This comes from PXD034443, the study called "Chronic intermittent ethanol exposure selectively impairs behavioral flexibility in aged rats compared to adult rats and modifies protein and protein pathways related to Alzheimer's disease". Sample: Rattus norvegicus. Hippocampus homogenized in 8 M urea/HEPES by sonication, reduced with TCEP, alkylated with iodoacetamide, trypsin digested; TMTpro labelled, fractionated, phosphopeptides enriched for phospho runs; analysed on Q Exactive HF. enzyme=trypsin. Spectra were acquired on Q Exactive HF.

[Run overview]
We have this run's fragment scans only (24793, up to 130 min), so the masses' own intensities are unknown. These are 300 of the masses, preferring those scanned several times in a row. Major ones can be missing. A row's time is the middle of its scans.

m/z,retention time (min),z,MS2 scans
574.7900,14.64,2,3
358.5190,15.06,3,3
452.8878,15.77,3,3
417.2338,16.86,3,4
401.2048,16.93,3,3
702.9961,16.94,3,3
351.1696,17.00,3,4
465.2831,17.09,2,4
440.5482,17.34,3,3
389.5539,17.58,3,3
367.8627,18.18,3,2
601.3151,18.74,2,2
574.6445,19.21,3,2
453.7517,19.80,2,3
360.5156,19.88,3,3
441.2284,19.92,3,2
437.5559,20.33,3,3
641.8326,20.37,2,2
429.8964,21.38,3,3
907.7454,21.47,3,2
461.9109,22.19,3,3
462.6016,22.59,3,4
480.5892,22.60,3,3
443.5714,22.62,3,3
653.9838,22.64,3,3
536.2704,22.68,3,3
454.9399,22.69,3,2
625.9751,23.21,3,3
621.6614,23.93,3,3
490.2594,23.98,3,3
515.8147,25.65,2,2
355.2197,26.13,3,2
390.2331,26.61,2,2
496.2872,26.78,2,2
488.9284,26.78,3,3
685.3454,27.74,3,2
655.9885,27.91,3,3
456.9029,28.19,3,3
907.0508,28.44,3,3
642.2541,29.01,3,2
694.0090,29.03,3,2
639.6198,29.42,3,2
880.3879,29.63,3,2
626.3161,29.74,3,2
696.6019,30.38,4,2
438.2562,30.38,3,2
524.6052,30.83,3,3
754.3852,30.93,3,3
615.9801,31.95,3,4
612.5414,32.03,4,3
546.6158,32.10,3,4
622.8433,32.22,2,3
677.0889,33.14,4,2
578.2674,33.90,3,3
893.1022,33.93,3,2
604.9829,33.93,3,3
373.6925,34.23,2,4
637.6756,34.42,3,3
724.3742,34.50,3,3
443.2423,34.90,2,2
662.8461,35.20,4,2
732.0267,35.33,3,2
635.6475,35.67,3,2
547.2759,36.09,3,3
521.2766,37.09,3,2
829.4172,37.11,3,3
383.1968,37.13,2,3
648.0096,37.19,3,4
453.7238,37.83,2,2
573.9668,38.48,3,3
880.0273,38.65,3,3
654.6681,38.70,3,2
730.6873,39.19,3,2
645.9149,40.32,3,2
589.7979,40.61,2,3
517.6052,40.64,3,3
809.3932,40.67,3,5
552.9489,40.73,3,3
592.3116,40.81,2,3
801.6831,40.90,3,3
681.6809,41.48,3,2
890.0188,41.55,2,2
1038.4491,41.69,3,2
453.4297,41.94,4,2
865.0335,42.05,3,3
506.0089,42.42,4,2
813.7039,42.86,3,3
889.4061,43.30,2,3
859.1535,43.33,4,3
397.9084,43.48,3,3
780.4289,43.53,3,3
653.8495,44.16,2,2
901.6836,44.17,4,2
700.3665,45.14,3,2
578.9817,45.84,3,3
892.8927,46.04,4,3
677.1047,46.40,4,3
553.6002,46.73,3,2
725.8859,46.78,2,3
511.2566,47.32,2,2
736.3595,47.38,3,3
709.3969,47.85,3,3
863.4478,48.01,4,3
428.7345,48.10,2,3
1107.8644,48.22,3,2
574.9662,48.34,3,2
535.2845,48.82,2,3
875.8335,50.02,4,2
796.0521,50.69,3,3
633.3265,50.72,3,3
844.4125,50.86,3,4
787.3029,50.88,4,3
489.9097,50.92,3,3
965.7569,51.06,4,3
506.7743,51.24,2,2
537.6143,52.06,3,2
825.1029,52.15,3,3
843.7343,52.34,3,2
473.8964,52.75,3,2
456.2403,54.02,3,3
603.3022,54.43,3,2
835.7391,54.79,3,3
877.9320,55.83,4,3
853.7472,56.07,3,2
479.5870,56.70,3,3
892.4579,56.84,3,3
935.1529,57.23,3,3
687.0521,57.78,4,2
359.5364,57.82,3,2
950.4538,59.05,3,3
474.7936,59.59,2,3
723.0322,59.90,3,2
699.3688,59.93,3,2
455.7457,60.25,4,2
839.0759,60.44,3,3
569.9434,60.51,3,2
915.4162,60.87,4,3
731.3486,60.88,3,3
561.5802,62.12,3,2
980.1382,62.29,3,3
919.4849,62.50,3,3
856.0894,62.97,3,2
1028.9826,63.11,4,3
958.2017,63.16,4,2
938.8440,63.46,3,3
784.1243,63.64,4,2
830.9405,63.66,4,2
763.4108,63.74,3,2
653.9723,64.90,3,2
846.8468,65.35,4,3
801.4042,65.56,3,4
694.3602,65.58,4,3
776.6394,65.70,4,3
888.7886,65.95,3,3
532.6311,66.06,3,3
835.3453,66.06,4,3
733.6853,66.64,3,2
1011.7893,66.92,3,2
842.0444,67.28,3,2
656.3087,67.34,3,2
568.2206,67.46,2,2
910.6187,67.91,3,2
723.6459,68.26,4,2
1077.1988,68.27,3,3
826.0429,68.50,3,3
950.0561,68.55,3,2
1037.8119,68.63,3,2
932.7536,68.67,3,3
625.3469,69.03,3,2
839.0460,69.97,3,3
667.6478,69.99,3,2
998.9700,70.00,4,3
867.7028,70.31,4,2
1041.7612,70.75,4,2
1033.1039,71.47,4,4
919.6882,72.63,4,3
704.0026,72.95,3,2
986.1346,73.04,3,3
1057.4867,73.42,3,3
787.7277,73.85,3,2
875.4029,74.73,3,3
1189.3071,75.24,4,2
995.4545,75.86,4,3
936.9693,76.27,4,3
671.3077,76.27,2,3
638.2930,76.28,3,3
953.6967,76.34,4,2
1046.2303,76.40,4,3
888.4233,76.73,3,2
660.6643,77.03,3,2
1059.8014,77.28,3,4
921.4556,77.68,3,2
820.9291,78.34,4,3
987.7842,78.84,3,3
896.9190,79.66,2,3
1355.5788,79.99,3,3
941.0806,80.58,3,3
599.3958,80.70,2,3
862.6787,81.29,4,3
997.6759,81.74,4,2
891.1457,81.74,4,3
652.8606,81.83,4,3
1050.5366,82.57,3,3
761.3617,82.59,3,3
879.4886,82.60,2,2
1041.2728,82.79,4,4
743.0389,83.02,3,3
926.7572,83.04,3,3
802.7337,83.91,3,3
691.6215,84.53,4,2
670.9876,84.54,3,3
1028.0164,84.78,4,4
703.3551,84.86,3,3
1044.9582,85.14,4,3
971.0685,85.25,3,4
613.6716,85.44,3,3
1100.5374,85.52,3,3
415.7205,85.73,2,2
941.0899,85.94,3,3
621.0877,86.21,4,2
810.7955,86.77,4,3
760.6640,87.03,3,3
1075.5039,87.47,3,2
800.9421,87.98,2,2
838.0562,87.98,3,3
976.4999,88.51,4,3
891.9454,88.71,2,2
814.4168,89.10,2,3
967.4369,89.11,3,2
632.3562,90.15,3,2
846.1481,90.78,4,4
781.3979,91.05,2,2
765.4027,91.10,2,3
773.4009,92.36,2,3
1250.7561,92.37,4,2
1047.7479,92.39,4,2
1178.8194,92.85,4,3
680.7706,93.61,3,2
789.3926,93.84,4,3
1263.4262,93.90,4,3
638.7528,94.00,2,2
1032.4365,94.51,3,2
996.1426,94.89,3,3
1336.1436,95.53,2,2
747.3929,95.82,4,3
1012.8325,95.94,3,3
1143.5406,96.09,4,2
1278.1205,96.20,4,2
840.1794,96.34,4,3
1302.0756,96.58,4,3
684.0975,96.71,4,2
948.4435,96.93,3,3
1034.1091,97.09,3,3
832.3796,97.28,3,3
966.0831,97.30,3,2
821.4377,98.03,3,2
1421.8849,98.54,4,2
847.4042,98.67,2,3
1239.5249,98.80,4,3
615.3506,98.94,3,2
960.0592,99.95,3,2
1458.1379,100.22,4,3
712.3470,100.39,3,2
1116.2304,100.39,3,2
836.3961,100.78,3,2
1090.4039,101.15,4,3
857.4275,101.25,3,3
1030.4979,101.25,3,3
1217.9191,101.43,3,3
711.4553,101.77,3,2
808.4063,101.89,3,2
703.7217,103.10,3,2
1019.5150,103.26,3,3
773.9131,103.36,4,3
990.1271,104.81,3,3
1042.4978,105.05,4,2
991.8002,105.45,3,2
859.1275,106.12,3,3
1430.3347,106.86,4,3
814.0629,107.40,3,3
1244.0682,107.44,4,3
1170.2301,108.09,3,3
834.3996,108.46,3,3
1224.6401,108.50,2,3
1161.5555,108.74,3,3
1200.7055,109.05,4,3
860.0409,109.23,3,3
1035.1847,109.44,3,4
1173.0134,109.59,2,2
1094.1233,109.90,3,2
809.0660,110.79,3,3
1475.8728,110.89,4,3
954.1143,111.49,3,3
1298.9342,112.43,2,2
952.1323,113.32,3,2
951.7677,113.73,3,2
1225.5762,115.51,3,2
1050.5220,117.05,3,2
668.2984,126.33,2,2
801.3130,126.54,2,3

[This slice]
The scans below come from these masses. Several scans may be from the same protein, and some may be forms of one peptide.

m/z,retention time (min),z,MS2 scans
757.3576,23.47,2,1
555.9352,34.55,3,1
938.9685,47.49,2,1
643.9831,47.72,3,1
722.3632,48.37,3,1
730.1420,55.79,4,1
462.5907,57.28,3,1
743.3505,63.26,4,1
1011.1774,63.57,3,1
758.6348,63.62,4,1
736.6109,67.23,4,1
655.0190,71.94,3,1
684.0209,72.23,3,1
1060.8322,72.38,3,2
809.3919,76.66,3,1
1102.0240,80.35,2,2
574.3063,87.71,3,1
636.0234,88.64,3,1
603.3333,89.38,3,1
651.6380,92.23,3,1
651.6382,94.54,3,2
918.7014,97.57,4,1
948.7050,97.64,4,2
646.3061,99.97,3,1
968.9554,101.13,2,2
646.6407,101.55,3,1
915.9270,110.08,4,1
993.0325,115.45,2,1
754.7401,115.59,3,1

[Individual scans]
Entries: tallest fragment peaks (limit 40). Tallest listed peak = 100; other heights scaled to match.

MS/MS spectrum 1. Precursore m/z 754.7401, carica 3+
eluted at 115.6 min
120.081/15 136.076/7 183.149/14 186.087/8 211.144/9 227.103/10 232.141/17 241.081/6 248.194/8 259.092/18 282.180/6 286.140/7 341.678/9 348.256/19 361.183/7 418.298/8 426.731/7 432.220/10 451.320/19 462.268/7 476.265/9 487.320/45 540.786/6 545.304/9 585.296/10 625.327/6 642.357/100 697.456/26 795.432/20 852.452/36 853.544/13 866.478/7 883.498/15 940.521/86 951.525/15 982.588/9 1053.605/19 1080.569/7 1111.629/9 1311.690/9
Interpretation: [+304.2071]-S[+79.9663]LPLGVEELGQLPLAEGR (confidence 0.98)
Source protein: Regulator of G-protein signaling 14 (Rgs14, O08773)
Identified fragments:
183.149,internal LP-CO
186.087,internal GQ
211.144,internal LP
232.141,y2
241.081,internal EE-H2O
259.092,internal EE
282.180,internal PLA
286.140,internal GVE
361.183,y3
432.220,y4
487.320,b2-H3PO4
545.304,y5
585.296,b2
625.327,y6-NH3
642.357,y6
697.456,b4-H3PO4
795.432,b4
852.452,b5
853.544,b6-H3PO4
866.478,y8-NH3
883.498,y8
940.521,y9
951.525,b6
982.588,b7-H3PO4
1053.605,y10
1080.569,b7
1111.629,b8-H3PO4
1311.690,y12

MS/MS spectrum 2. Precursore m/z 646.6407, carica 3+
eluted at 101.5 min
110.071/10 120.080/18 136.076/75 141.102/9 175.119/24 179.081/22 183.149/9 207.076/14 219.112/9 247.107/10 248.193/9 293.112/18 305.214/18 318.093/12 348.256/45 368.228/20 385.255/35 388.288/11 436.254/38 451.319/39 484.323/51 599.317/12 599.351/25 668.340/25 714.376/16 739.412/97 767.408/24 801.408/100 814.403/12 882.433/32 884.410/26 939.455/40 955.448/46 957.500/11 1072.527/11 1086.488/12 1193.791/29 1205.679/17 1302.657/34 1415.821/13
Interpretation: [+304.2071]-MYS[+79.9663]VDGVSDDVPIR selected as M+1 (confidence 0.99)
Source protein: NMDA receptor synaptonuclear signaling and neuronal migration factor (Nsmf, Q9EPI6)
Identified fragments:
136.076,Y immonium
175.119,y1
305.214,whole tag
318.093,internal SDD
368.228,y3-NH3
385.255,y3
436.254,b1
484.323,y4
599.317,b2
599.351,y5
668.340,b3-H3PO4
714.376,y6
767.408,b4-H3PO4
801.408,y7
882.433,b5-H3PO4
939.455,b6-H3PO4
957.500,y9
1072.527,y10

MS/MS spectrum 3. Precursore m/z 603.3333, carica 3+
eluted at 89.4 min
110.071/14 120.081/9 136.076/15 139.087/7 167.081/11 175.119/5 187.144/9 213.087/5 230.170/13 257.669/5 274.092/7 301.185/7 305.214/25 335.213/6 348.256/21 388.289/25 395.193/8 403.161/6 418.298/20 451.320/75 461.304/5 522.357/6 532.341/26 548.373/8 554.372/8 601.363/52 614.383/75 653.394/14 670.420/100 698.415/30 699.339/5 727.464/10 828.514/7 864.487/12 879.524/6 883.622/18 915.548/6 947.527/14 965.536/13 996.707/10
Interpretation: [+304.2071]-LNS[+79.9663]PPSTIYK[+304.2071] (confidence 0.99)
Source protein: Fibronectin type III domain containing 3B (Fndc3b, A0ABK0LL52)
Identified fragments:
136.076,Y immonium
305.214,whole tag
418.298,b1
451.320,y1
532.341,b2
601.363,b3-H3PO4
614.383,y2
698.415,b4-H3PO4
699.339,b3
727.464,y3
828.514,y4
915.548,y5

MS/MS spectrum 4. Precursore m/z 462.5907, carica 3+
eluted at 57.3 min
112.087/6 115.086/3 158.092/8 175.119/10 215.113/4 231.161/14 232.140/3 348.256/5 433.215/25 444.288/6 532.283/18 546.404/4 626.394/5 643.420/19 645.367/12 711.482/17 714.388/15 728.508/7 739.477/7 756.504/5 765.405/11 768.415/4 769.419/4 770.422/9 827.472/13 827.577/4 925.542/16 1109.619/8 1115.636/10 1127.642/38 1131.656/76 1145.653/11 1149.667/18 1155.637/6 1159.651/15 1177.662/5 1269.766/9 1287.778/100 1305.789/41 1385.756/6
Interpretation: [+304.2071]-RLS[+79.9663]LVSNGR (confidence 0.99)
Source protein: NMDA receptor synaptonuclear signaling and neuronal migration factor (Nsmf, Q9EPI6)
Identified fragments:
112.087,R-NH3 immonium
158.092,y1-NH3
175.119,y1
215.113,y2-NH3
231.161,b1++
232.140,y2
433.215,y4
532.283,y5
546.404,a2
643.420,b3-H3PO4
645.367,y6
714.388,y7-H3PO4
756.504,b4-H3PO4
827.472,y8-H3PO4
1385.756,precursor

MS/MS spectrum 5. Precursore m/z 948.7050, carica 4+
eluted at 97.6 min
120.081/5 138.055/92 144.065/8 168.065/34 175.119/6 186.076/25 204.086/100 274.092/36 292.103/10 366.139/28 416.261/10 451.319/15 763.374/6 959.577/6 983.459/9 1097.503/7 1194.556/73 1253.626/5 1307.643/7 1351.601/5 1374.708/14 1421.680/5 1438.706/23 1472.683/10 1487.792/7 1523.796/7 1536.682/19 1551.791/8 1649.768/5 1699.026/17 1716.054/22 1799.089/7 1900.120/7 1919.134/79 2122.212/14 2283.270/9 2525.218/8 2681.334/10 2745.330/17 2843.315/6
Interpretation: unidentified

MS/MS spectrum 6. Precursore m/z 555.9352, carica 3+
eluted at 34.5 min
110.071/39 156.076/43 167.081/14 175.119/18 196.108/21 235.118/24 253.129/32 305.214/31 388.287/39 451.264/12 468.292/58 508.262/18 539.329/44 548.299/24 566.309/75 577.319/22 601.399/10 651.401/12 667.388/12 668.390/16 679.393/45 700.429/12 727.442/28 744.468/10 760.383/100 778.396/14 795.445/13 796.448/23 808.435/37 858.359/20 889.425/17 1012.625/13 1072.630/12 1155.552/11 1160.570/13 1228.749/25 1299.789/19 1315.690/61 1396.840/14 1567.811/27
Interpretation: [+304.2071]-SSSLEPQRGS[+79.9663]PH (confidence 0.90)
Source protein: Transmembrane and coiled-coil domain family 2 (Tmcc2, D3ZE26)
Identified fragments:
110.071,H immonium
156.076,y1
235.118,y2-H2O
253.129,y2
305.214,whole tag
548.299,b3-H2O
566.309,b3
651.401,a4
679.393,b4
760.383,y7-H3PO4
808.435,b5
858.359,y7
889.425,y8-H3PO4
1315.690,b10-H3PO4

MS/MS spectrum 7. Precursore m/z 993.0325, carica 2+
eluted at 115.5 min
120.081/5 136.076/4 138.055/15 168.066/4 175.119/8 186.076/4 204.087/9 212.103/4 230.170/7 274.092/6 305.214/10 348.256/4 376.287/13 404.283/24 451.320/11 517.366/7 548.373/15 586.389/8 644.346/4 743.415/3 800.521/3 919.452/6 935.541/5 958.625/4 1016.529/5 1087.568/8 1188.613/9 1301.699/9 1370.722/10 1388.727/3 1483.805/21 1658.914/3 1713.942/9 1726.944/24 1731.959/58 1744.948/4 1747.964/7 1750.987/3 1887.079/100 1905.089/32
Interpretation: [+304.2071]-VIS[+79.9663]LTAC[+57.0215]LVNQNLR (confidence 0.99)
Source protein: Thy-1 membrane glycoprotein (Thy1, P01830)
Identified fragments:
175.119,y1
305.214,whole tag
376.287,a1
404.283,b1
517.366,b2
586.389,b3-H3PO4
644.346,y5
743.415,y6
800.521,b5-H3PO4
1016.529,y8
1087.568,y9
1188.613,y10
1301.699,y11
1370.722,y12-H3PO4
1483.805,y13-H3PO4

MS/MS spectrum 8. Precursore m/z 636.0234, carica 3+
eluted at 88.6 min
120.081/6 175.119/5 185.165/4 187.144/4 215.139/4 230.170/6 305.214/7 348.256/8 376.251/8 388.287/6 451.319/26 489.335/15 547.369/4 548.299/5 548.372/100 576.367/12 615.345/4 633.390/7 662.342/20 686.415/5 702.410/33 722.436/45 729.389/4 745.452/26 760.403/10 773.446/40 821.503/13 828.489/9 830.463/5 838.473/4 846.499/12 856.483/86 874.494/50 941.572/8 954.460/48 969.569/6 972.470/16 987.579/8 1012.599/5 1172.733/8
Interpretation: [+304.2071]-ALSGS[+79.9663]ATLVSSPK[+304.2071] (confidence 0.99)
Source protein: Transmembrane and coiled-coil domain family 2 (Tmcc2, D3ZE26)
Identified fragments:
187.144,internal TL-CO
215.139,internal TL
305.214,whole tag
348.256,a1
376.251,b1
451.319,y1
489.335,b2
548.372,y2
576.367,b3
633.390,b4
702.410,b5-H3PO4
722.436,y4
773.446,b6-H3PO4
821.503,y5
874.494,b7-H3PO4
954.460,b7-H2O
972.470,b7
987.579,b8-H3PO4

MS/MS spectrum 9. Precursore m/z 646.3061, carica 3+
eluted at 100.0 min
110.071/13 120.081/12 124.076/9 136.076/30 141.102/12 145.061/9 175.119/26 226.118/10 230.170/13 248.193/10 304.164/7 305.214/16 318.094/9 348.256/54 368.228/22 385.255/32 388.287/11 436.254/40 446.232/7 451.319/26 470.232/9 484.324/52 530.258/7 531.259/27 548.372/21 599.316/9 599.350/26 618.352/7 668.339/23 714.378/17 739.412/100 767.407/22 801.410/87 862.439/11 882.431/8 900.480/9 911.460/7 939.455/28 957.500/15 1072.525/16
Interpretation: [+304.2071]-MYS[+79.9663]VDGVSDDVPIR (confidence 0.99)
Source protein: NMDA receptor synaptonuclear signaling and neuronal migration factor (Nsmf, Q9EPI6)
Identified fragments:
136.076,Y immonium
175.119,y1
305.214,whole tag
318.094,internal SDD
368.228,y3-NH3
385.255,y3
436.254,b1
484.324,y4
599.316,b2
599.350,y5
668.339,b3-H3PO4
714.378,y6
767.407,b4-H3PO4
801.410,y7
882.431,b5-H3PO4
900.480,y8
939.455,b6-H3PO4
957.500,y9
1072.525,y10

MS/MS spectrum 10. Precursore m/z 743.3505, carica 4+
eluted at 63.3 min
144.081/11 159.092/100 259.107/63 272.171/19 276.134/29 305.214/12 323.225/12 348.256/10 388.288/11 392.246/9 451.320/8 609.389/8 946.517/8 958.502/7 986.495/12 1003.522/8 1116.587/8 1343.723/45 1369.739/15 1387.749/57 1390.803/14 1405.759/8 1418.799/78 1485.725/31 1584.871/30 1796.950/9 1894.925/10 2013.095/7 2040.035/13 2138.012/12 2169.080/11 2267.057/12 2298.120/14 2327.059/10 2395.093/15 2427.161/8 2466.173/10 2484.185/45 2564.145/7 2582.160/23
Interpretation: [+304.2071]-SNQTNHK[+304.2071]PS[+79.9663]PDQDEEEGIWA (confidence 0.99)
Source protein: ELKS/Rab6-interacting/CAST family member 1 (Erc1, Q811U3)
Identified fragments:
159.092,W immonium
276.134,y2
305.214,whole tag
392.246,b1
958.502,a6
986.495,b6
1390.803,a7
1418.799,b7
1584.871,b9-H3PO4
1796.950,b11-H3PO4
1894.925,b11
2040.035,b13-H3PO4
2138.012,b13
2169.080,b14-H3PO4
2267.057,b14
2298.120,b15-H3PO4
2427.161,b16-H3PO4
2484.185,b17-H3PO4
2564.145,b17-H2O
2582.160,b17

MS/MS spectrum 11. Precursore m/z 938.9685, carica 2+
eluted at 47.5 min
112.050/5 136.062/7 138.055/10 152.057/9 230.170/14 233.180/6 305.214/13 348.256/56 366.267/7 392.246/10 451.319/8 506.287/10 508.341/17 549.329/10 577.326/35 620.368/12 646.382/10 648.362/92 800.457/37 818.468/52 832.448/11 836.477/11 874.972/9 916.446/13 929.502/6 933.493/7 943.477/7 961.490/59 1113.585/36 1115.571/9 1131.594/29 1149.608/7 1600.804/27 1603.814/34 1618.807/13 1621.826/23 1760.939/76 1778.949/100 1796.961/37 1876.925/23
Interpretation: [+304.2071]-SGGAAPSEPGSS[+79.9663]GK[+304.2071] (confidence 0.75) / [+304.2071]-SGGAAPSEPGS[+79.9663]SGK[+304.2071] (confidence 0.25)
Localization is not certain.
Source protein: Isoform 2 of Synaptotagmin-7 (Syt7, Q62747-2) (or a close relative)
Identified fragments for the leading candidate:
305.214,whole tag
392.246,b1
451.319,y1
506.287,b3
508.341,y2
549.329,a4
577.326,b4
620.368,a5
648.362,b5
818.468,y6-H3PO4
832.448,b7
916.446,y6
933.493,a8
943.477,b8-H2O
961.490,b8
1115.571,b10
1131.594,y9-H3PO4
1876.925,precursor

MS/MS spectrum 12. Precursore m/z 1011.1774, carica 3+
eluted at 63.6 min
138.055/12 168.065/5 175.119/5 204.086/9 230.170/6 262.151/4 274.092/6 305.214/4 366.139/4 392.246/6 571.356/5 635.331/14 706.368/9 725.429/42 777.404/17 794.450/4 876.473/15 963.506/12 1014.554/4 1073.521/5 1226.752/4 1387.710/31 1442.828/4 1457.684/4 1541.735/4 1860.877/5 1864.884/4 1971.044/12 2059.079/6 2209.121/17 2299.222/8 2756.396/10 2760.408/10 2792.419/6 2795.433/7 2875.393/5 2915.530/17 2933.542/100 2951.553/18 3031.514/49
Interpretation: [+304.2071]-SQDAAVSPSSEQSEK[+304.2071]S[+79.9663]PGPIVSR (confidence 0.98)
Source protein: Zc3hc1 protein (Zc3hc1, B2RYM6)
Identified fragments:
175.119,y1
262.151,y2
305.214,whole tag
392.246,b1
571.356,y5
635.331,b3
706.368,b4
725.429,y7
777.404,b5
794.450,y8-H3PO4
876.473,b6
963.506,b7
1226.752,y9-H3PO4
1442.828,y11-H3PO4
1971.044,y16-H3PO4
2209.121,b16-H3PO4
2299.222,y20-H3PO4
3031.514,precursor

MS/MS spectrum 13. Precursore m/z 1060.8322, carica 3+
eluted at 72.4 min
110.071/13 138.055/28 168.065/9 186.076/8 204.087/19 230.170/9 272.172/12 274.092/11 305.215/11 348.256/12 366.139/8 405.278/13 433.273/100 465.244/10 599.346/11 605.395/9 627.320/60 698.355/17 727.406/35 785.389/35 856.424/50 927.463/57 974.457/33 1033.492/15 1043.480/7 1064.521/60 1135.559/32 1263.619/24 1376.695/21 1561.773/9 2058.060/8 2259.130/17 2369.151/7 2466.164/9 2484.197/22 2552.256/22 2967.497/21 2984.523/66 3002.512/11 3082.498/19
Interpretation: [+304.2071]-QPS[+79.9663]QPTTSQS[+79.9663]LGQLQAHAASAPGSNPR (confidence 0.30) / [+304.2071]-QPS[+79.9663]QPTTS[+79.9663]QSLGQLQAHAASAPGSNPR (confidence 0.30) / [+304.2071]-QPS[+79.9663]QPTT[+79.9663]SQSLGQLQAHAASAPGSNPR (confidence 0.15) / [+304.2071]-QPS[+79.9663]QPT[+79.9663]TSQSLGQLQAHAASAPGSNPR (confidence 0.15)
Localization is not certain.
Source protein: Isoform 2 of Synaptotagmin-7 (Syt7, Q62747-2) (or a close relative)
Identified fragments for the leading candidate:
110.071,H immonium
272.172,y2
305.215,whole tag
405.278,a1
433.273,b1
599.346,b3-H3PO4
627.320,y6
698.355,y7
727.406,b4-H3PO4
785.389,y8
856.424,y9
927.463,y10
1064.521,y11
1135.559,y12
1263.619,y13
1376.695,y14
1561.773,y16
2466.164,y24-H2O

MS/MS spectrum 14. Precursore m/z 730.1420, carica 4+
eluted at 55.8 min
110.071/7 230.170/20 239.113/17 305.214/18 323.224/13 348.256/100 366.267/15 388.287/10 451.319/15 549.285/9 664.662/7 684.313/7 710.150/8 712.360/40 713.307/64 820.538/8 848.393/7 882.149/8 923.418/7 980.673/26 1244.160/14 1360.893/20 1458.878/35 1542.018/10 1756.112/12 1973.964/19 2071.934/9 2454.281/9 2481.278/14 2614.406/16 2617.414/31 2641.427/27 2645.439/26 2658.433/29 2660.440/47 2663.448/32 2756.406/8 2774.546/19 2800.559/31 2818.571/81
Interpretation: [+304.2071]-EDETS[+79.9663]TDVDEK[+304.2071]PK[+304.2071]K[+304.2071] (confidence 0.45) / [+304.2071]-EDET[+79.9663]STDVDEK[+304.2071]PK[+304.2071]K[+304.2071] (confidence 0.40) / [+304.2071]-EDETST[+79.9663]DVDEK[+304.2071]PK[+304.2071]K[+304.2071] (confidence 0.05)
Localization is not certain.
Source protein: Monocarboxylate transporter 1 (Slc16a1, P53987)
Identified fragments for the leading candidate:
305.214,whole tag
451.319,y1
549.285,b2
848.393,b5-H3PO4
980.673,y3
1542.018,y5
1756.112,y7

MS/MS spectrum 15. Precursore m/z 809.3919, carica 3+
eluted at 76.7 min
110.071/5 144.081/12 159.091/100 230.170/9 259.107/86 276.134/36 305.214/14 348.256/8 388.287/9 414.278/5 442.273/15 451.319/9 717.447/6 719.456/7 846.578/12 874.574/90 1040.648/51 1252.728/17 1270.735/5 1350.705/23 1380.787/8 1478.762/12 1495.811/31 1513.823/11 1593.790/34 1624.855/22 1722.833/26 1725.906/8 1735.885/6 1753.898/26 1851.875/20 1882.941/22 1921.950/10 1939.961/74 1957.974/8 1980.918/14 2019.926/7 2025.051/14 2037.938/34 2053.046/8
Relative to scan 10, the neutral mass is about 544.22 Da lighter. The peaks in common include that scan's y2. Shifted by that mass: that scan's b6 to 442.273 (b1 here), b7 to 874.574 (b2 here), b11 to 1350.705 (b6 here), b13 to 1593.790 (b8 here), b14 to 1722.833 (b9 here).
Interpretation: [+304.2071]-HK[+304.2071]PS[+79.9663]PDQDEEEGIWA (confidence 0.99)
Source protein: ELKS/Rab6-interacting/CAST family member 1 (Erc1, Q811U3)
Identified fragments:
110.071,H immonium
159.091,W immonium
276.134,y2
305.214,whole tag
414.278,a1
442.273,b1
846.578,a2
874.574,b2
1040.648,b4-H3PO4
1252.728,b6-H3PO4
1350.705,b6
1380.787,b7-H3PO4
1478.762,b7
1495.811,b8-H3PO4
1593.790,b8
1624.855,b9-H3PO4
1722.833,b9
1753.898,b10-H3PO4
1851.875,b10
1882.941,b11-H3PO4
1939.961,b12-H3PO4
1980.918,b11
2019.926,b12-H2O
2037.938,b12
2053.046,b13-H3PO4

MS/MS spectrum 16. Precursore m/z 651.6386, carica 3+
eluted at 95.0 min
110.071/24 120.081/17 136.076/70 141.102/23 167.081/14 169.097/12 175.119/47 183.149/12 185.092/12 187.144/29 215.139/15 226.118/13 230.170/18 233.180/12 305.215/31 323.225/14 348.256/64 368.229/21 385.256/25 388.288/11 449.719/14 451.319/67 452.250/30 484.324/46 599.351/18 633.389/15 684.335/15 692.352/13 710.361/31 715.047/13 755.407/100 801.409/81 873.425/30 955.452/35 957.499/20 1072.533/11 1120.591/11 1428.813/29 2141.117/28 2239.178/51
Against scan 9, the neutral mass is about 16.00 Da heavier. Shared peaks include scan 9's y1, y3, y4, y5, y7, y9 and y10. Moved by the same mass: scan 9's b1 to 452.250.
Interpretation: [+304.2071]-M[+15.9949]YS[+79.9663]VDGVSDDVPIR (confidence 0.99)
Source protein: NMDA receptor synaptonuclear signaling and neuronal migration factor (Nsmf, Q9EPI6)
Identified fragments:
136.076,Y immonium
175.119,y1
305.215,whole tag
368.229,y3-NH3
385.256,y3
452.250,b1
484.324,y4
599.351,y5
684.335,b3-H3PO4
801.409,y7
955.452,b6-H3PO4
957.499,y9
1072.533,y10

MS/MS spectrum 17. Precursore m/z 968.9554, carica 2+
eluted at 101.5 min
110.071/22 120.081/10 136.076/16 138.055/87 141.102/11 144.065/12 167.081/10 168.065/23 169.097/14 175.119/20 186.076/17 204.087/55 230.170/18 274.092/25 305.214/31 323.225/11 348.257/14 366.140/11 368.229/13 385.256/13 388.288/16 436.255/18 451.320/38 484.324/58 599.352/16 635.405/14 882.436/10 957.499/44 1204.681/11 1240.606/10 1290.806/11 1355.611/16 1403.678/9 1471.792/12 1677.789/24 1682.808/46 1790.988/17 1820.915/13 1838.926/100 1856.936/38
The same neutral mass as scan 9, at another charge, but 2 min later. Recurring here: that scan's b1, y1, y3, y4, y5 and y9.
Interpretation: [+304.2071]-MYS[+79.9663]VDGVSDDVPIR (confidence 0.90)
Source protein: NMDA receptor synaptonuclear signaling and neuronal migration factor (Nsmf, Q9EPI6)
Identified fragments:
136.076,Y immonium
175.119,y1
305.214,whole tag
368.229,y3-NH3
385.256,y3
436.255,b1
484.324,y4
599.352,y5
882.436,b5-H3PO4
957.499,y9
1355.611,b10-H3PO4
1403.678,y13-H3PO4

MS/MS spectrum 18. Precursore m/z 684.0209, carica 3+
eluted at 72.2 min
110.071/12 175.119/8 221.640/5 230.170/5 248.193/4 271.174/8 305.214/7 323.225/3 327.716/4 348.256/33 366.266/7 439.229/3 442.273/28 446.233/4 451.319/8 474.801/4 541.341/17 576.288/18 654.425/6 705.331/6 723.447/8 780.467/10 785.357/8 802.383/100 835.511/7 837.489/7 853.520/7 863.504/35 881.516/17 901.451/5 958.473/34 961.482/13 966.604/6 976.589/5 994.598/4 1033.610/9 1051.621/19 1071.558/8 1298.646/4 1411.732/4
Interpretation: [+304.2071]-HVLS[+79.9663]GTLGVPEHTYR (confidence 0.90) / [+304.2071]-HVLSGT[+79.9663]LGVPEHTYR (confidence 0.10)
Localization is not certain.
Source protein: Thy-1 membrane glycoprotein (Thy1, P01830)
Identified fragments for the leading candidate:
110.071,H immonium
175.119,y1
221.640,b1++
271.174,b2++
305.214,whole tag
327.716,b3++
439.229,y3
442.273,b1
541.341,b2
576.288,y4
654.425,b3
705.331,y5
723.447,b4-H3PO4
780.467,b5-H3PO4
785.357,y6-NH3
802.383,y6
881.516,b6-H3PO4
901.451,y7
958.473,y8
961.482,b6-H2O
994.598,b7-H3PO4
1051.621,b8-H3PO4
1071.558,y9
1298.646,y12-H3PO4
1411.732,y13-H3PO4

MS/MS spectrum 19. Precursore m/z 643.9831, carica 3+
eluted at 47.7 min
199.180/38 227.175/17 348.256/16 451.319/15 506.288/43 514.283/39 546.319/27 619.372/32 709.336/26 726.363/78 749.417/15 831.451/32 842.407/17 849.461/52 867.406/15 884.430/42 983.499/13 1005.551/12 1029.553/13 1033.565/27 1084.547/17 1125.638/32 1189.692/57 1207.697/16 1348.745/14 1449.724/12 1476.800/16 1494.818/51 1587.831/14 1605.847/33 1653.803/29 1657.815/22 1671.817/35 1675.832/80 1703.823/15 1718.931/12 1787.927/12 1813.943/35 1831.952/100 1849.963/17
Interpretation: [+304.2071]-NSLETVGTPDS[+79.9663]GRGR (confidence 0.98)
Source protein: Isoform 2 of Synaptotagmin-7 (Syt7, Q62747-2) (or a close relative)
Identified fragments:
506.288,b2
514.283,y5-H3PO4
619.372,b3
726.363,y7-H3PO4
831.451,b5-H2O
849.461,b5
884.430,y9-H3PO4
983.499,y10-H3PO4
1005.551,b7
1084.547,y11-H3PO4
1657.815,b14-H3PO4

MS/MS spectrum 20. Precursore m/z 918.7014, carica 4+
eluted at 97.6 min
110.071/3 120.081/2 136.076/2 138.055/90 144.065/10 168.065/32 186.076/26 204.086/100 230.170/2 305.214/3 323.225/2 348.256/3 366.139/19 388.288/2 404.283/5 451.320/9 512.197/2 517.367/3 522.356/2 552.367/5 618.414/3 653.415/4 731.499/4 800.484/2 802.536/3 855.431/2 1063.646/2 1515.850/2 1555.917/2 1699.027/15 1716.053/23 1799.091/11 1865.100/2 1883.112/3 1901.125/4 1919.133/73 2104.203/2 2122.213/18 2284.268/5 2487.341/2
Interpretation: [+304.2071]-VLTLANFTTK[+304.2071] plus an N-glycan near 1956 Da; its composition is open (confidence 0.90)
Source protein: Thy-1 membrane glycoprotein (Thy1, P01830)
Identified fragments:
120.081,F immonium
138.055,ox HexNAc fragment
144.065,ox HexNAc fragment
168.065,ox HexNAc-2H2O
186.076,ox HexNAc-H2O
204.086,ox HexNAc
305.214,whole tag
366.139,ox HexHexNAc
404.283,b1
451.320,y1
512.197,ox HexHexNAcFuc
517.367,b2
552.367,y2
618.414,b3
653.415,y3
731.499,b4
800.484,y4
802.536,b5
1063.646,b7
1716.053,Y0
1919.133,Y1
2122.213,Y2
2284.268,Y3

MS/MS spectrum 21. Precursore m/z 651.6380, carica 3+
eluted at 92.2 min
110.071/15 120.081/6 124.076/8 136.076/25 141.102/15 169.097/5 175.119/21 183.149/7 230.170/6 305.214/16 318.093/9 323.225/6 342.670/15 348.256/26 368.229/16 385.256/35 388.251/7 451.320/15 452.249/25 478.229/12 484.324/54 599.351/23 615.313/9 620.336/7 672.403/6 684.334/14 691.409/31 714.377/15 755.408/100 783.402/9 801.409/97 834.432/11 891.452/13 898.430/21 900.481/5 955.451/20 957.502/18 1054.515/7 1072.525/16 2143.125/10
The same precursor as scan 16, but 3 min earlier. Shared peaks include scan 16's b1, y1, y3, y4, y5, y7, y9 and y10.
Interpretation: [+304.2071]-M[+15.9949]YS[+79.9663]VDGVSDDVPIR (confidence 0.99)
Source protein: NMDA receptor synaptonuclear signaling and neuronal migration factor (Nsmf, Q9EPI6)
Identified fragments:
136.076,Y immonium
175.119,y1
305.214,whole tag
318.093,internal SDD
368.229,y3-NH3
385.256,y3
452.249,b1
484.324,y4
599.351,y5
615.313,b2
684.334,b3-H3PO4
714.377,y6
783.402,b4-H3PO4
801.409,y7
898.430,b5-H3PO4
900.481,y8
955.451,b6-H3PO4
957.502,y9
1054.515,b7-H3PO4
1072.525,y10

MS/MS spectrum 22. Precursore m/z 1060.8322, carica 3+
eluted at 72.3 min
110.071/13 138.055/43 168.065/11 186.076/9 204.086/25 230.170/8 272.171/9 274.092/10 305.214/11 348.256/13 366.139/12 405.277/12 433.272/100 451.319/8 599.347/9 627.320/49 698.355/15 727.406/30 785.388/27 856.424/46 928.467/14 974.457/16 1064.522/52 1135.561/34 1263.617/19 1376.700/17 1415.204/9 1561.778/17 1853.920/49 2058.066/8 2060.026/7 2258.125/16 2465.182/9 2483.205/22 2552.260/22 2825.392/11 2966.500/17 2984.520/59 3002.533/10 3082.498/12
Interpretation: [+304.2071]-QPS[+79.9663]QPTTS[+79.9663]QSLGQLQAHAASAPGSNPR (confidence 0.35) / [+304.2071]-QPS[+79.9663]QPTTSQS[+79.9663]LGQLQAHAASAPGSNPR (confidence 0.35) / [+304.2071]-QPS[+79.9663]QPTT[+79.9663]SQSLGQLQAHAASAPGSNPR (confidence 0.15) / [+304.2071]-QPS[+79.9663]QPT[+79.9663]TSQSLGQLQAHAASAPGSNPR (confidence 0.10)
Localization is not certain.
Source protein: Isoform 2 of Synaptotagmin-7 (Syt7, Q62747-2) (or a close relative)
Identified fragments for the leading candidate:
110.071,H immonium
272.171,y2
305.214,whole tag
405.277,a1
433.272,b1
599.347,b3-H3PO4
627.320,y6
698.355,y7
727.406,b4-H3PO4
785.388,y8
856.424,y9
1064.522,y11
1135.561,y12
1263.617,y13
1376.700,y14
1561.778,y16
2060.026,y21-H3PO4
2258.125,y23-H3PO4

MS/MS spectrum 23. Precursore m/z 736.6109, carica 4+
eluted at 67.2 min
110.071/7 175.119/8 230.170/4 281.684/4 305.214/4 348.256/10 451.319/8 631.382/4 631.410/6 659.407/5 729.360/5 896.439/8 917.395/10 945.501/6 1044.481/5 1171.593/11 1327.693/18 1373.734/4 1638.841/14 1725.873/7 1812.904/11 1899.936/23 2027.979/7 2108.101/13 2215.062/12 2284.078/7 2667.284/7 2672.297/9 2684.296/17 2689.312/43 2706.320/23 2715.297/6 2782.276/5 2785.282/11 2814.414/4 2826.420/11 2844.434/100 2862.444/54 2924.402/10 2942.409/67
Interpretation: [+304.2071]-TRS[+79.9663]WESSSPVDRPELEAASPTTR (confidence 0.85)
Source protein: Zc3hc1 protein (Zc3hc1, B2RYM6)
Identified fragments:
175.119,y1
281.684,b2++
305.214,whole tag
631.382,b3-H3PO4
729.360,b3
945.501,y9
1044.481,b5
1171.593,y11
1327.693,y12
1638.841,y15
1725.873,y16
1812.904,y17
1899.936,y18
2215.062,y20
2284.078,y21-H3PO4

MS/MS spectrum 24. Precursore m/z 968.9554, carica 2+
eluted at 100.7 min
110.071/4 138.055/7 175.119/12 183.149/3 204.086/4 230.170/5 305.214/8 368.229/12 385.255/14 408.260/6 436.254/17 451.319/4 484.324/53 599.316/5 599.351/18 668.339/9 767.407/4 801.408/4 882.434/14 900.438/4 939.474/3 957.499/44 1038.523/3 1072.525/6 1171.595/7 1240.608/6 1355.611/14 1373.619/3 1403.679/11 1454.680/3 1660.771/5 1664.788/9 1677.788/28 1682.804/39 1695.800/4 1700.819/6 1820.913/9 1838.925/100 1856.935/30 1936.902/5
The same precursor as scan 17. Shared peaks include that scan's b1, y1, y3, y4, y5 and y9.
Interpretation: [+304.2071]-MYS[+79.9663]VDGVSDDVPIR (confidence 0.99)
Source protein: NMDA receptor synaptonuclear signaling and neuronal migration factor (Nsmf, Q9EPI6)
Identified fragments:
175.119,y1
305.214,whole tag
368.229,y3-NH3
385.255,y3
408.260,a1
436.254,b1
484.324,y4
599.316,b2
599.351,y5
668.339,b3-H3PO4
767.407,b4-H3PO4
801.408,y7
882.434,b5-H3PO4
957.499,y9
1038.523,b7-H3PO4
1072.525,y10
1171.595,y11
1355.611,b10-H3PO4
1403.679,y13-H3PO4
1454.680,b11-H3PO4
1936.902,precursor

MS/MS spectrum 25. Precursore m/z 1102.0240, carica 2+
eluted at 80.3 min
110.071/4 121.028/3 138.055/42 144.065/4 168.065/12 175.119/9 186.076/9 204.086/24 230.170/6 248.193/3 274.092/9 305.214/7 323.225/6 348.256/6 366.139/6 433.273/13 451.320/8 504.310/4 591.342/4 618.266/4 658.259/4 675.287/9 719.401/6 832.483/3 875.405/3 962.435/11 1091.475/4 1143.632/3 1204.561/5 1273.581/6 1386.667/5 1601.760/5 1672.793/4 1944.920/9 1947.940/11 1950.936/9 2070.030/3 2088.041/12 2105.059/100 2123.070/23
Interpretation: [+304.2071]-QASQLS[+79.9663]LESTVGPC[+57.0215]GER (confidence 0.99)
Source protein: Regulating synaptic membrane exocytosis protein 4 (Rims4, Q8CIX1)
Identified fragments:
175.119,y1
305.214,whole tag
433.273,b1
504.310,b2
591.342,b3
618.266,y5
658.259,y6-NH3
675.287,y6
719.401,b4
832.483,b5
875.405,y8
962.435,y9
1091.475,y10
1143.632,b8-H3PO4
1204.561,y11
1273.581,y12-H3PO4
1386.667,y13-H3PO4
1601.760,y15-H3PO4
1672.793,y16-H3PO4

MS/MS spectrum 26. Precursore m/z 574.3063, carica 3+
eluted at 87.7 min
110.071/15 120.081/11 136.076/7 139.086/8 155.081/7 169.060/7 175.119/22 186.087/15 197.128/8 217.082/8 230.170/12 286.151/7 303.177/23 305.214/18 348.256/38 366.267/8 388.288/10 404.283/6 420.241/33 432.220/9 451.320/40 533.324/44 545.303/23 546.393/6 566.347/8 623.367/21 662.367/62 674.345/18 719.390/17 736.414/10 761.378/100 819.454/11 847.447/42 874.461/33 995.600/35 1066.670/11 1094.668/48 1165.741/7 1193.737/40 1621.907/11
Interpretation: [+304.2071]-DLEGQLSELEQR (confidence 0.99)
Source protein: Homer protein homolog 1 (Homer1, Q9Z214)
Identified fragments:
175.119,y1
186.087,internal GQ
217.082,internal SE
286.151,y2-NH3
303.177,y2
305.214,whole tag
420.241,b1
432.220,y3
533.324,b2
545.303,y4
662.367,b3
674.345,y5
719.390,b4
761.378,y6
819.454,a5
847.447,b5
874.461,y7

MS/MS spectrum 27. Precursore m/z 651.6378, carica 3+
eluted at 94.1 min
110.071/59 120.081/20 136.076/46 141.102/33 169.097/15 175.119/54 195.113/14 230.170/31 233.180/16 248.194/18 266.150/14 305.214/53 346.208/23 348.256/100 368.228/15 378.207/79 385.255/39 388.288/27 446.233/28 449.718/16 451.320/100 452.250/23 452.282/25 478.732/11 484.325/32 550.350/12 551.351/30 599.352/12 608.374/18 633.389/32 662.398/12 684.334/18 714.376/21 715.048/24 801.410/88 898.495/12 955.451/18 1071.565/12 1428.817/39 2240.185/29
Same precursor as scan 21, but 2 min later. Recurring here: that scan's b1, y1, y3, y4, y5, y6 and y7.
Interpretation: [+304.2071]-M[+15.9949]YS[+79.9663]VDGVSDDVPIR (confidence 0.99)
Source protein: NMDA receptor synaptonuclear signaling and neuronal migration factor (Nsmf, Q9EPI6)
Identified fragments:
136.076,Y immonium
175.119,y1
305.214,whole tag
368.228,y3-NH3
385.255,y3
452.250,b1
484.325,y4
599.352,y5
684.334,b3-H3PO4
714.376,y6
801.410,y7
955.451,b6-H3PO4

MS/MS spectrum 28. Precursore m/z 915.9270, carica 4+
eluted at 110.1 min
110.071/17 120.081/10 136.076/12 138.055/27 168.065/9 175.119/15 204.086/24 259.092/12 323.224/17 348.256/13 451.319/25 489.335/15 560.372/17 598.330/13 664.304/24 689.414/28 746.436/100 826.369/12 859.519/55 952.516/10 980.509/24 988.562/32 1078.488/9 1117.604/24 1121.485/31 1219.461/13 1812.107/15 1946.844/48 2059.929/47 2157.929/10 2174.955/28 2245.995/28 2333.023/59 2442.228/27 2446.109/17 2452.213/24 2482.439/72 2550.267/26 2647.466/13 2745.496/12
Interpretation: [+304.2071]-AIAEGIEELSADLPQREEGEPSSADFGSS[+79.9663]ER (confidence 0.50) / [+304.2071]-AIAEGIEELSADLPQREEGEPSSADFGS[+79.9663]SER (confidence 0.50)
Localization is not certain.
Source protein: Rho GTPase-activating protein 27 (Arhgap27, Q6TLK4)
Identified fragments for the leading candidate:
120.081,F immonium
175.119,y1
259.092,internal EE
348.256,a1
489.335,b2
560.372,b3
664.304,y6-H3PO4
689.414,b4
746.436,b5
859.519,b6
988.562,b7
1117.604,b8
1121.485,y11-H3PO4
1219.461,y11
1946.844,y18-H3PO4
2059.929,y19-H3PO4
2174.955,y20-H3PO4
2245.995,y21-H3PO4
2333.023,y22-H3PO4
2442.228,b20
2446.109,y23-H3PO4

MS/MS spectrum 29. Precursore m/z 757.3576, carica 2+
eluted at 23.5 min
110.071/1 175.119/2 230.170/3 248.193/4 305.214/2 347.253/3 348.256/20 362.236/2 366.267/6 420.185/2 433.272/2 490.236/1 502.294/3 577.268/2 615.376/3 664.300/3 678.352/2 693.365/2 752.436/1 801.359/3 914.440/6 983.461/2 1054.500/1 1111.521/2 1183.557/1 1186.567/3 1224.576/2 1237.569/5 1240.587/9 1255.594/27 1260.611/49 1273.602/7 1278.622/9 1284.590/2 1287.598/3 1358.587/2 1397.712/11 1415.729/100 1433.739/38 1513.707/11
Interpretation: [+304.2071]-GAS[+79.9663]LHSSGGSGGR (confidence 0.90)
Source protein: Transmembrane and coiled-coil domain family 2 (Tmcc2, D3ZE26)
Identified fragments:
110.071,H immonium
175.119,y1
305.214,whole tag
362.236,b1
433.272,b2
490.236,y6
502.294,b3-H3PO4
577.268,y7
615.376,b4-H3PO4
664.300,y8
752.436,b5-H3PO4
801.359,y9
914.440,y10
983.461,y11-H3PO4
1054.500,y12-H3PO4
1513.707,precursor

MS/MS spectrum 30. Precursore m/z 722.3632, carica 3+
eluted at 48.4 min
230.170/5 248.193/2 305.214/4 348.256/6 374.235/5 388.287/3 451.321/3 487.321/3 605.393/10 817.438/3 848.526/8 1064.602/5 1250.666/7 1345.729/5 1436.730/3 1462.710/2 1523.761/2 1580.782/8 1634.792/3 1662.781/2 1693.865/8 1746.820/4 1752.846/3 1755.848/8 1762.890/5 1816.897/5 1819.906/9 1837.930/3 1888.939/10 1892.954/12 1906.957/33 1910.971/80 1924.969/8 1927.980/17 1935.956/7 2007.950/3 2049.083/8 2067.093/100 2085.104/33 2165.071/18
Interpretation: [+304.2071]-S[+79.9663]LGSGEGESESRPGK[+304.2071] (confidence 0.90)
Source protein: Regulator of G-protein signaling 14 (Rgs14, O08773)
Identified fragments:
305.214,whole tag
451.321,y1
487.321,b2-H3PO4
605.393,y3
817.438,b6-H3PO4
848.526,y5
1064.602,y7
1250.666,y9
1436.730,y11
1462.710,b12-H3PO4
1523.761,y12
1580.782,y13
1693.865,y14
2165.071,precursor

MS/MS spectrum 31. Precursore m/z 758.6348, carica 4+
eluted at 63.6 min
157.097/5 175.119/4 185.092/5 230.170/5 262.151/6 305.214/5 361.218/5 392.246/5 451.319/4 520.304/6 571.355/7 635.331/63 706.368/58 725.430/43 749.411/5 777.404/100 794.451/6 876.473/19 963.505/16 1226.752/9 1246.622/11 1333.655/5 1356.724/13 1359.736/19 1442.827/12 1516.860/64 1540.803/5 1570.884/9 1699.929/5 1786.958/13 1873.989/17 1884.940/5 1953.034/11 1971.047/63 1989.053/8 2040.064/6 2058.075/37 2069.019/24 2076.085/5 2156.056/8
The same neutral mass as scan 12, at another charge and at about the same time. Shared peaks include that scan's b4, b5, b6, b7, y1, y2, y5 and y7.
Interpretation: [+304.2071]-SQDAAVSPSSEQSEK[+304.2071]S[+79.9663]PGPIVSR (confidence 0.98)
Source protein: Zc3hc1 protein (Zc3hc1, B2RYM6)
Identified fragments:
157.097,internal SP-CO
175.119,y1
185.092,internal SP
262.151,y2
305.214,whole tag
361.218,y3
392.246,b1
520.304,b2
571.355,y5
635.331,b3
706.368,b4
725.430,y7
749.411,a5
777.404,b5
794.451,y8-H3PO4
876.473,b6
963.505,b7
1226.752,y9-H3PO4
1442.827,y11-H3PO4
1540.803,y11
1570.884,y12-H3PO4
1699.929,y13-H3PO4
1786.958,y14-H3PO4
1873.989,y15-H3PO4
1884.940,y14
1971.047,y16-H3PO4
2058.075,y17-H3PO4
2069.019,y16
2156.056,y17

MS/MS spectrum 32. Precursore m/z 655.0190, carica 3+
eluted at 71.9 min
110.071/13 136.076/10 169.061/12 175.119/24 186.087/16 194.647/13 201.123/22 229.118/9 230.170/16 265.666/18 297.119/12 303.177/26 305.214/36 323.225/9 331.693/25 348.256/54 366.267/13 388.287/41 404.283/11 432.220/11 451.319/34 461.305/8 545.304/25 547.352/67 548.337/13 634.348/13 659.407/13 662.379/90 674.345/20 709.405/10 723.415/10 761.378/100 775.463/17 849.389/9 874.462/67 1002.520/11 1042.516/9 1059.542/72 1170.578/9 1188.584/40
Compared with scan 26, this peptide measures about 242.14 Da heavier. Recurring here: scan 26's y1, y2, y3, y4, y5, y6 and y7. Shifted by that mass: that scan's b1 to 662.379 (b3 here), b2 to 775.463 (b4 here).
Interpretation: NK[+304.2071]DLEGQLSELEQR (confidence 0.99)
Source protein: Homer protein homolog 1 (Homer1, Q9Z214)
Identified fragments:
175.119,y1
186.087,internal GQ
201.123,internal LS
229.118,internal DL
265.666,b2-NH3++
303.177,y2
305.214,whole tag
331.693,b3++
432.220,y3
545.304,y4
547.352,b2
548.337,internal K[+304.2071]D
662.379,b3
674.345,y5
761.378,y6
775.463,b4
874.462,y7
1002.520,y8
1042.516,y9-NH3
1059.542,y9
1170.578,y10-H2O
1188.584,y10

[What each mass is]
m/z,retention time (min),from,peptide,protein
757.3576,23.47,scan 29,[+304.2071]-GAS[+79.9663]LHSSGGSGGR,Tmcc2
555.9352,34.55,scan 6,[+304.2071]-SSSLEPQRGS[+79.9663]PH,Tmcc2
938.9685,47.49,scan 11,[+304.2071]-SGGAAPSEPGSS[+79.9663]GK[+304.2071] (site uncertain),Syt7 (or a close relative)
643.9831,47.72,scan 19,[+304.2071]-NSLETVGTPDS[+79.9663]GRGR,Syt7 (or a close relative)
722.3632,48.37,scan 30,[+304.2071]-S[+79.9663]LGSGEGESESRPGK[+304.2071],Rgs14
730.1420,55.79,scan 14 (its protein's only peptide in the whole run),[+304.2071]-EDETS[+79.9663]TDVDEK[+304.2071]PK[+304.2071]K[+304.2071] (site uncertain),Slc16a1 (rests on one peptide)
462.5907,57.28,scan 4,[+304.2071]-RLS[+79.9663]LVSNGR,Nsmf
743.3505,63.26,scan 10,[+304.2071]-SNQTNHK[+304.2071]PS[+79.9663]PDQDEEEGIWA,Erc1
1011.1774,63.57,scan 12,[+304.2071]-SQDAAVSPSSEQSEK[+304.2071]S[+79.9663]PGPIVSR,Zc3hc1
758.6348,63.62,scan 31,[+304.2071]-SQDAAVSPSSEQSEK[+304.2071]S[+79.9663]PGPIVSR,Zc3hc1
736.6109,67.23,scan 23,[+304.2071]-TRS[+79.9663]WESSSPVDRPELEAASPTTR,Zc3hc1
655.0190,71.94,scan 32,NK[+304.2071]DLEGQLSELEQR,Homer1
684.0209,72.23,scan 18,[+304.2071]-HVLS[+79.9663]GTLGVPEHTYR (site uncertain),Thy1
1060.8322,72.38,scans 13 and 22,[+304.2071]-QPS[+79.9663]QPTTS[+79.9663]QSLGQLQAHAASAPGSNPR (site uncertain),Syt7 (or a close relative)
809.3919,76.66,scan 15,[+304.2071]-HK[+304.2071]PS[+79.9663]PDQDEEEGIWA,Erc1
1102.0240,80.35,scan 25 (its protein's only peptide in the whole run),[+304.2071]-QASQLS[+79.9663]LESTVGPC[+57.0215]GER,Rims4 (rests on one peptide)
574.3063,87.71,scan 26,[+304.2071]-DLEGQLSELEQR,Homer1
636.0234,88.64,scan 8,[+304.2071]-ALSGS[+79.9663]ATLVSSPK[+304.2071],Tmcc2
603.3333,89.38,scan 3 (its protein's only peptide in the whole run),[+304.2071]-LNS[+79.9663]PPSTIYK[+304.2071],Fndc3b (rests on one peptide)
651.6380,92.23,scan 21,[+304.2071]-M[+15.9949]YS[+79.9663]VDGVSDDVPIR,Nsmf
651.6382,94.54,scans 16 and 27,[+304.2071]-M[+15.9949]YS[+79.9663]VDGVSDDVPIR,Nsmf
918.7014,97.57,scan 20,"[+304.2071]-VLTLANFTTK[+304.2071], glycosylated (about 1956 Da of glycan, composition uncertain)",Thy1
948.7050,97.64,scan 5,unlabelled,-
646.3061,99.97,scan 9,[+304.2071]-MYS[+79.9663]VDGVSDDVPIR,Nsmf
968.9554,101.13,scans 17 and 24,[+304.2071]-MYS[+79.9663]VDGVSDDVPIR,Nsmf
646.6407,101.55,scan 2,[+304.2071]-MYS[+79.9663]VDGVSDDVPIR selected as M+1,Nsmf
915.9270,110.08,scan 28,[+304.2071]-AIAEGIEELSADLPQREEGEPSSADFGSS[+79.9663]ER (site uncertain),Arhgap27
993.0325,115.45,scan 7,[+304.2071]-VIS[+79.9663]LTAC[+57.0215]LVNQNLR,Thy1
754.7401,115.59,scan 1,[+304.2071]-S[+79.9663]LPLGVEELGQLPLAEGR,Rgs14

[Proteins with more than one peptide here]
- Scans 1 and 30: 2 peptides of Regulator of G-protein signaling 14 (Rgs14, O08773). These scans cover residues 218-235 and 286-300 of its 544 residues.
- Scans 2, 4, 9, 16, 17, 21, 24 and 27: 2 peptides of NMDA receptor synaptonuclear signaling and neuronal migration factor (Nsmf, Q9EPI6). These scans cover residues 70-78 and 204-217 of its 532 residues.
- Scans 6, 8 and 29: 3 peptides of Transmembrane and coiled-coil domain family 2 (Tmcc2, D3ZE26). These scans cover residues 164-176, 180-191 and 457-469 of its 706 residues.
- Scans 7, 18 and 20: 3 peptides of Thy-1 membrane glycoprotein (Thy1, P01830). These scans cover residues 22-35, 61-75 and 88-97 of its 161 residues.
- Scans 10 and 15: 2 peptides of ELKS/Rab6-interacting/CAST family member 1 (Erc1, Q811U3). These scans cover residues 929-948 of its 948 residues.
- Scans 11, 13, 19 and 22: 3 peptides of Isoform 2 of Synaptotagmin-7 (Syt7, Q62747-2). These scans cover residues 51-65, 157-170 and 240-266 of its 687 residues. Each could also come from a close relative.
- Scans 12, 23 and 31: 2 peptides of Zc3hc1 protein (Zc3hc1, B2RYM6). These scans cover residues 328-373 of its 501 residues.
- Scans 26 and 32: 2 peptides of Homer protein homolog 1 (Homer1, Q9Z214). These scans cover residues 310-323 of its 366 residues.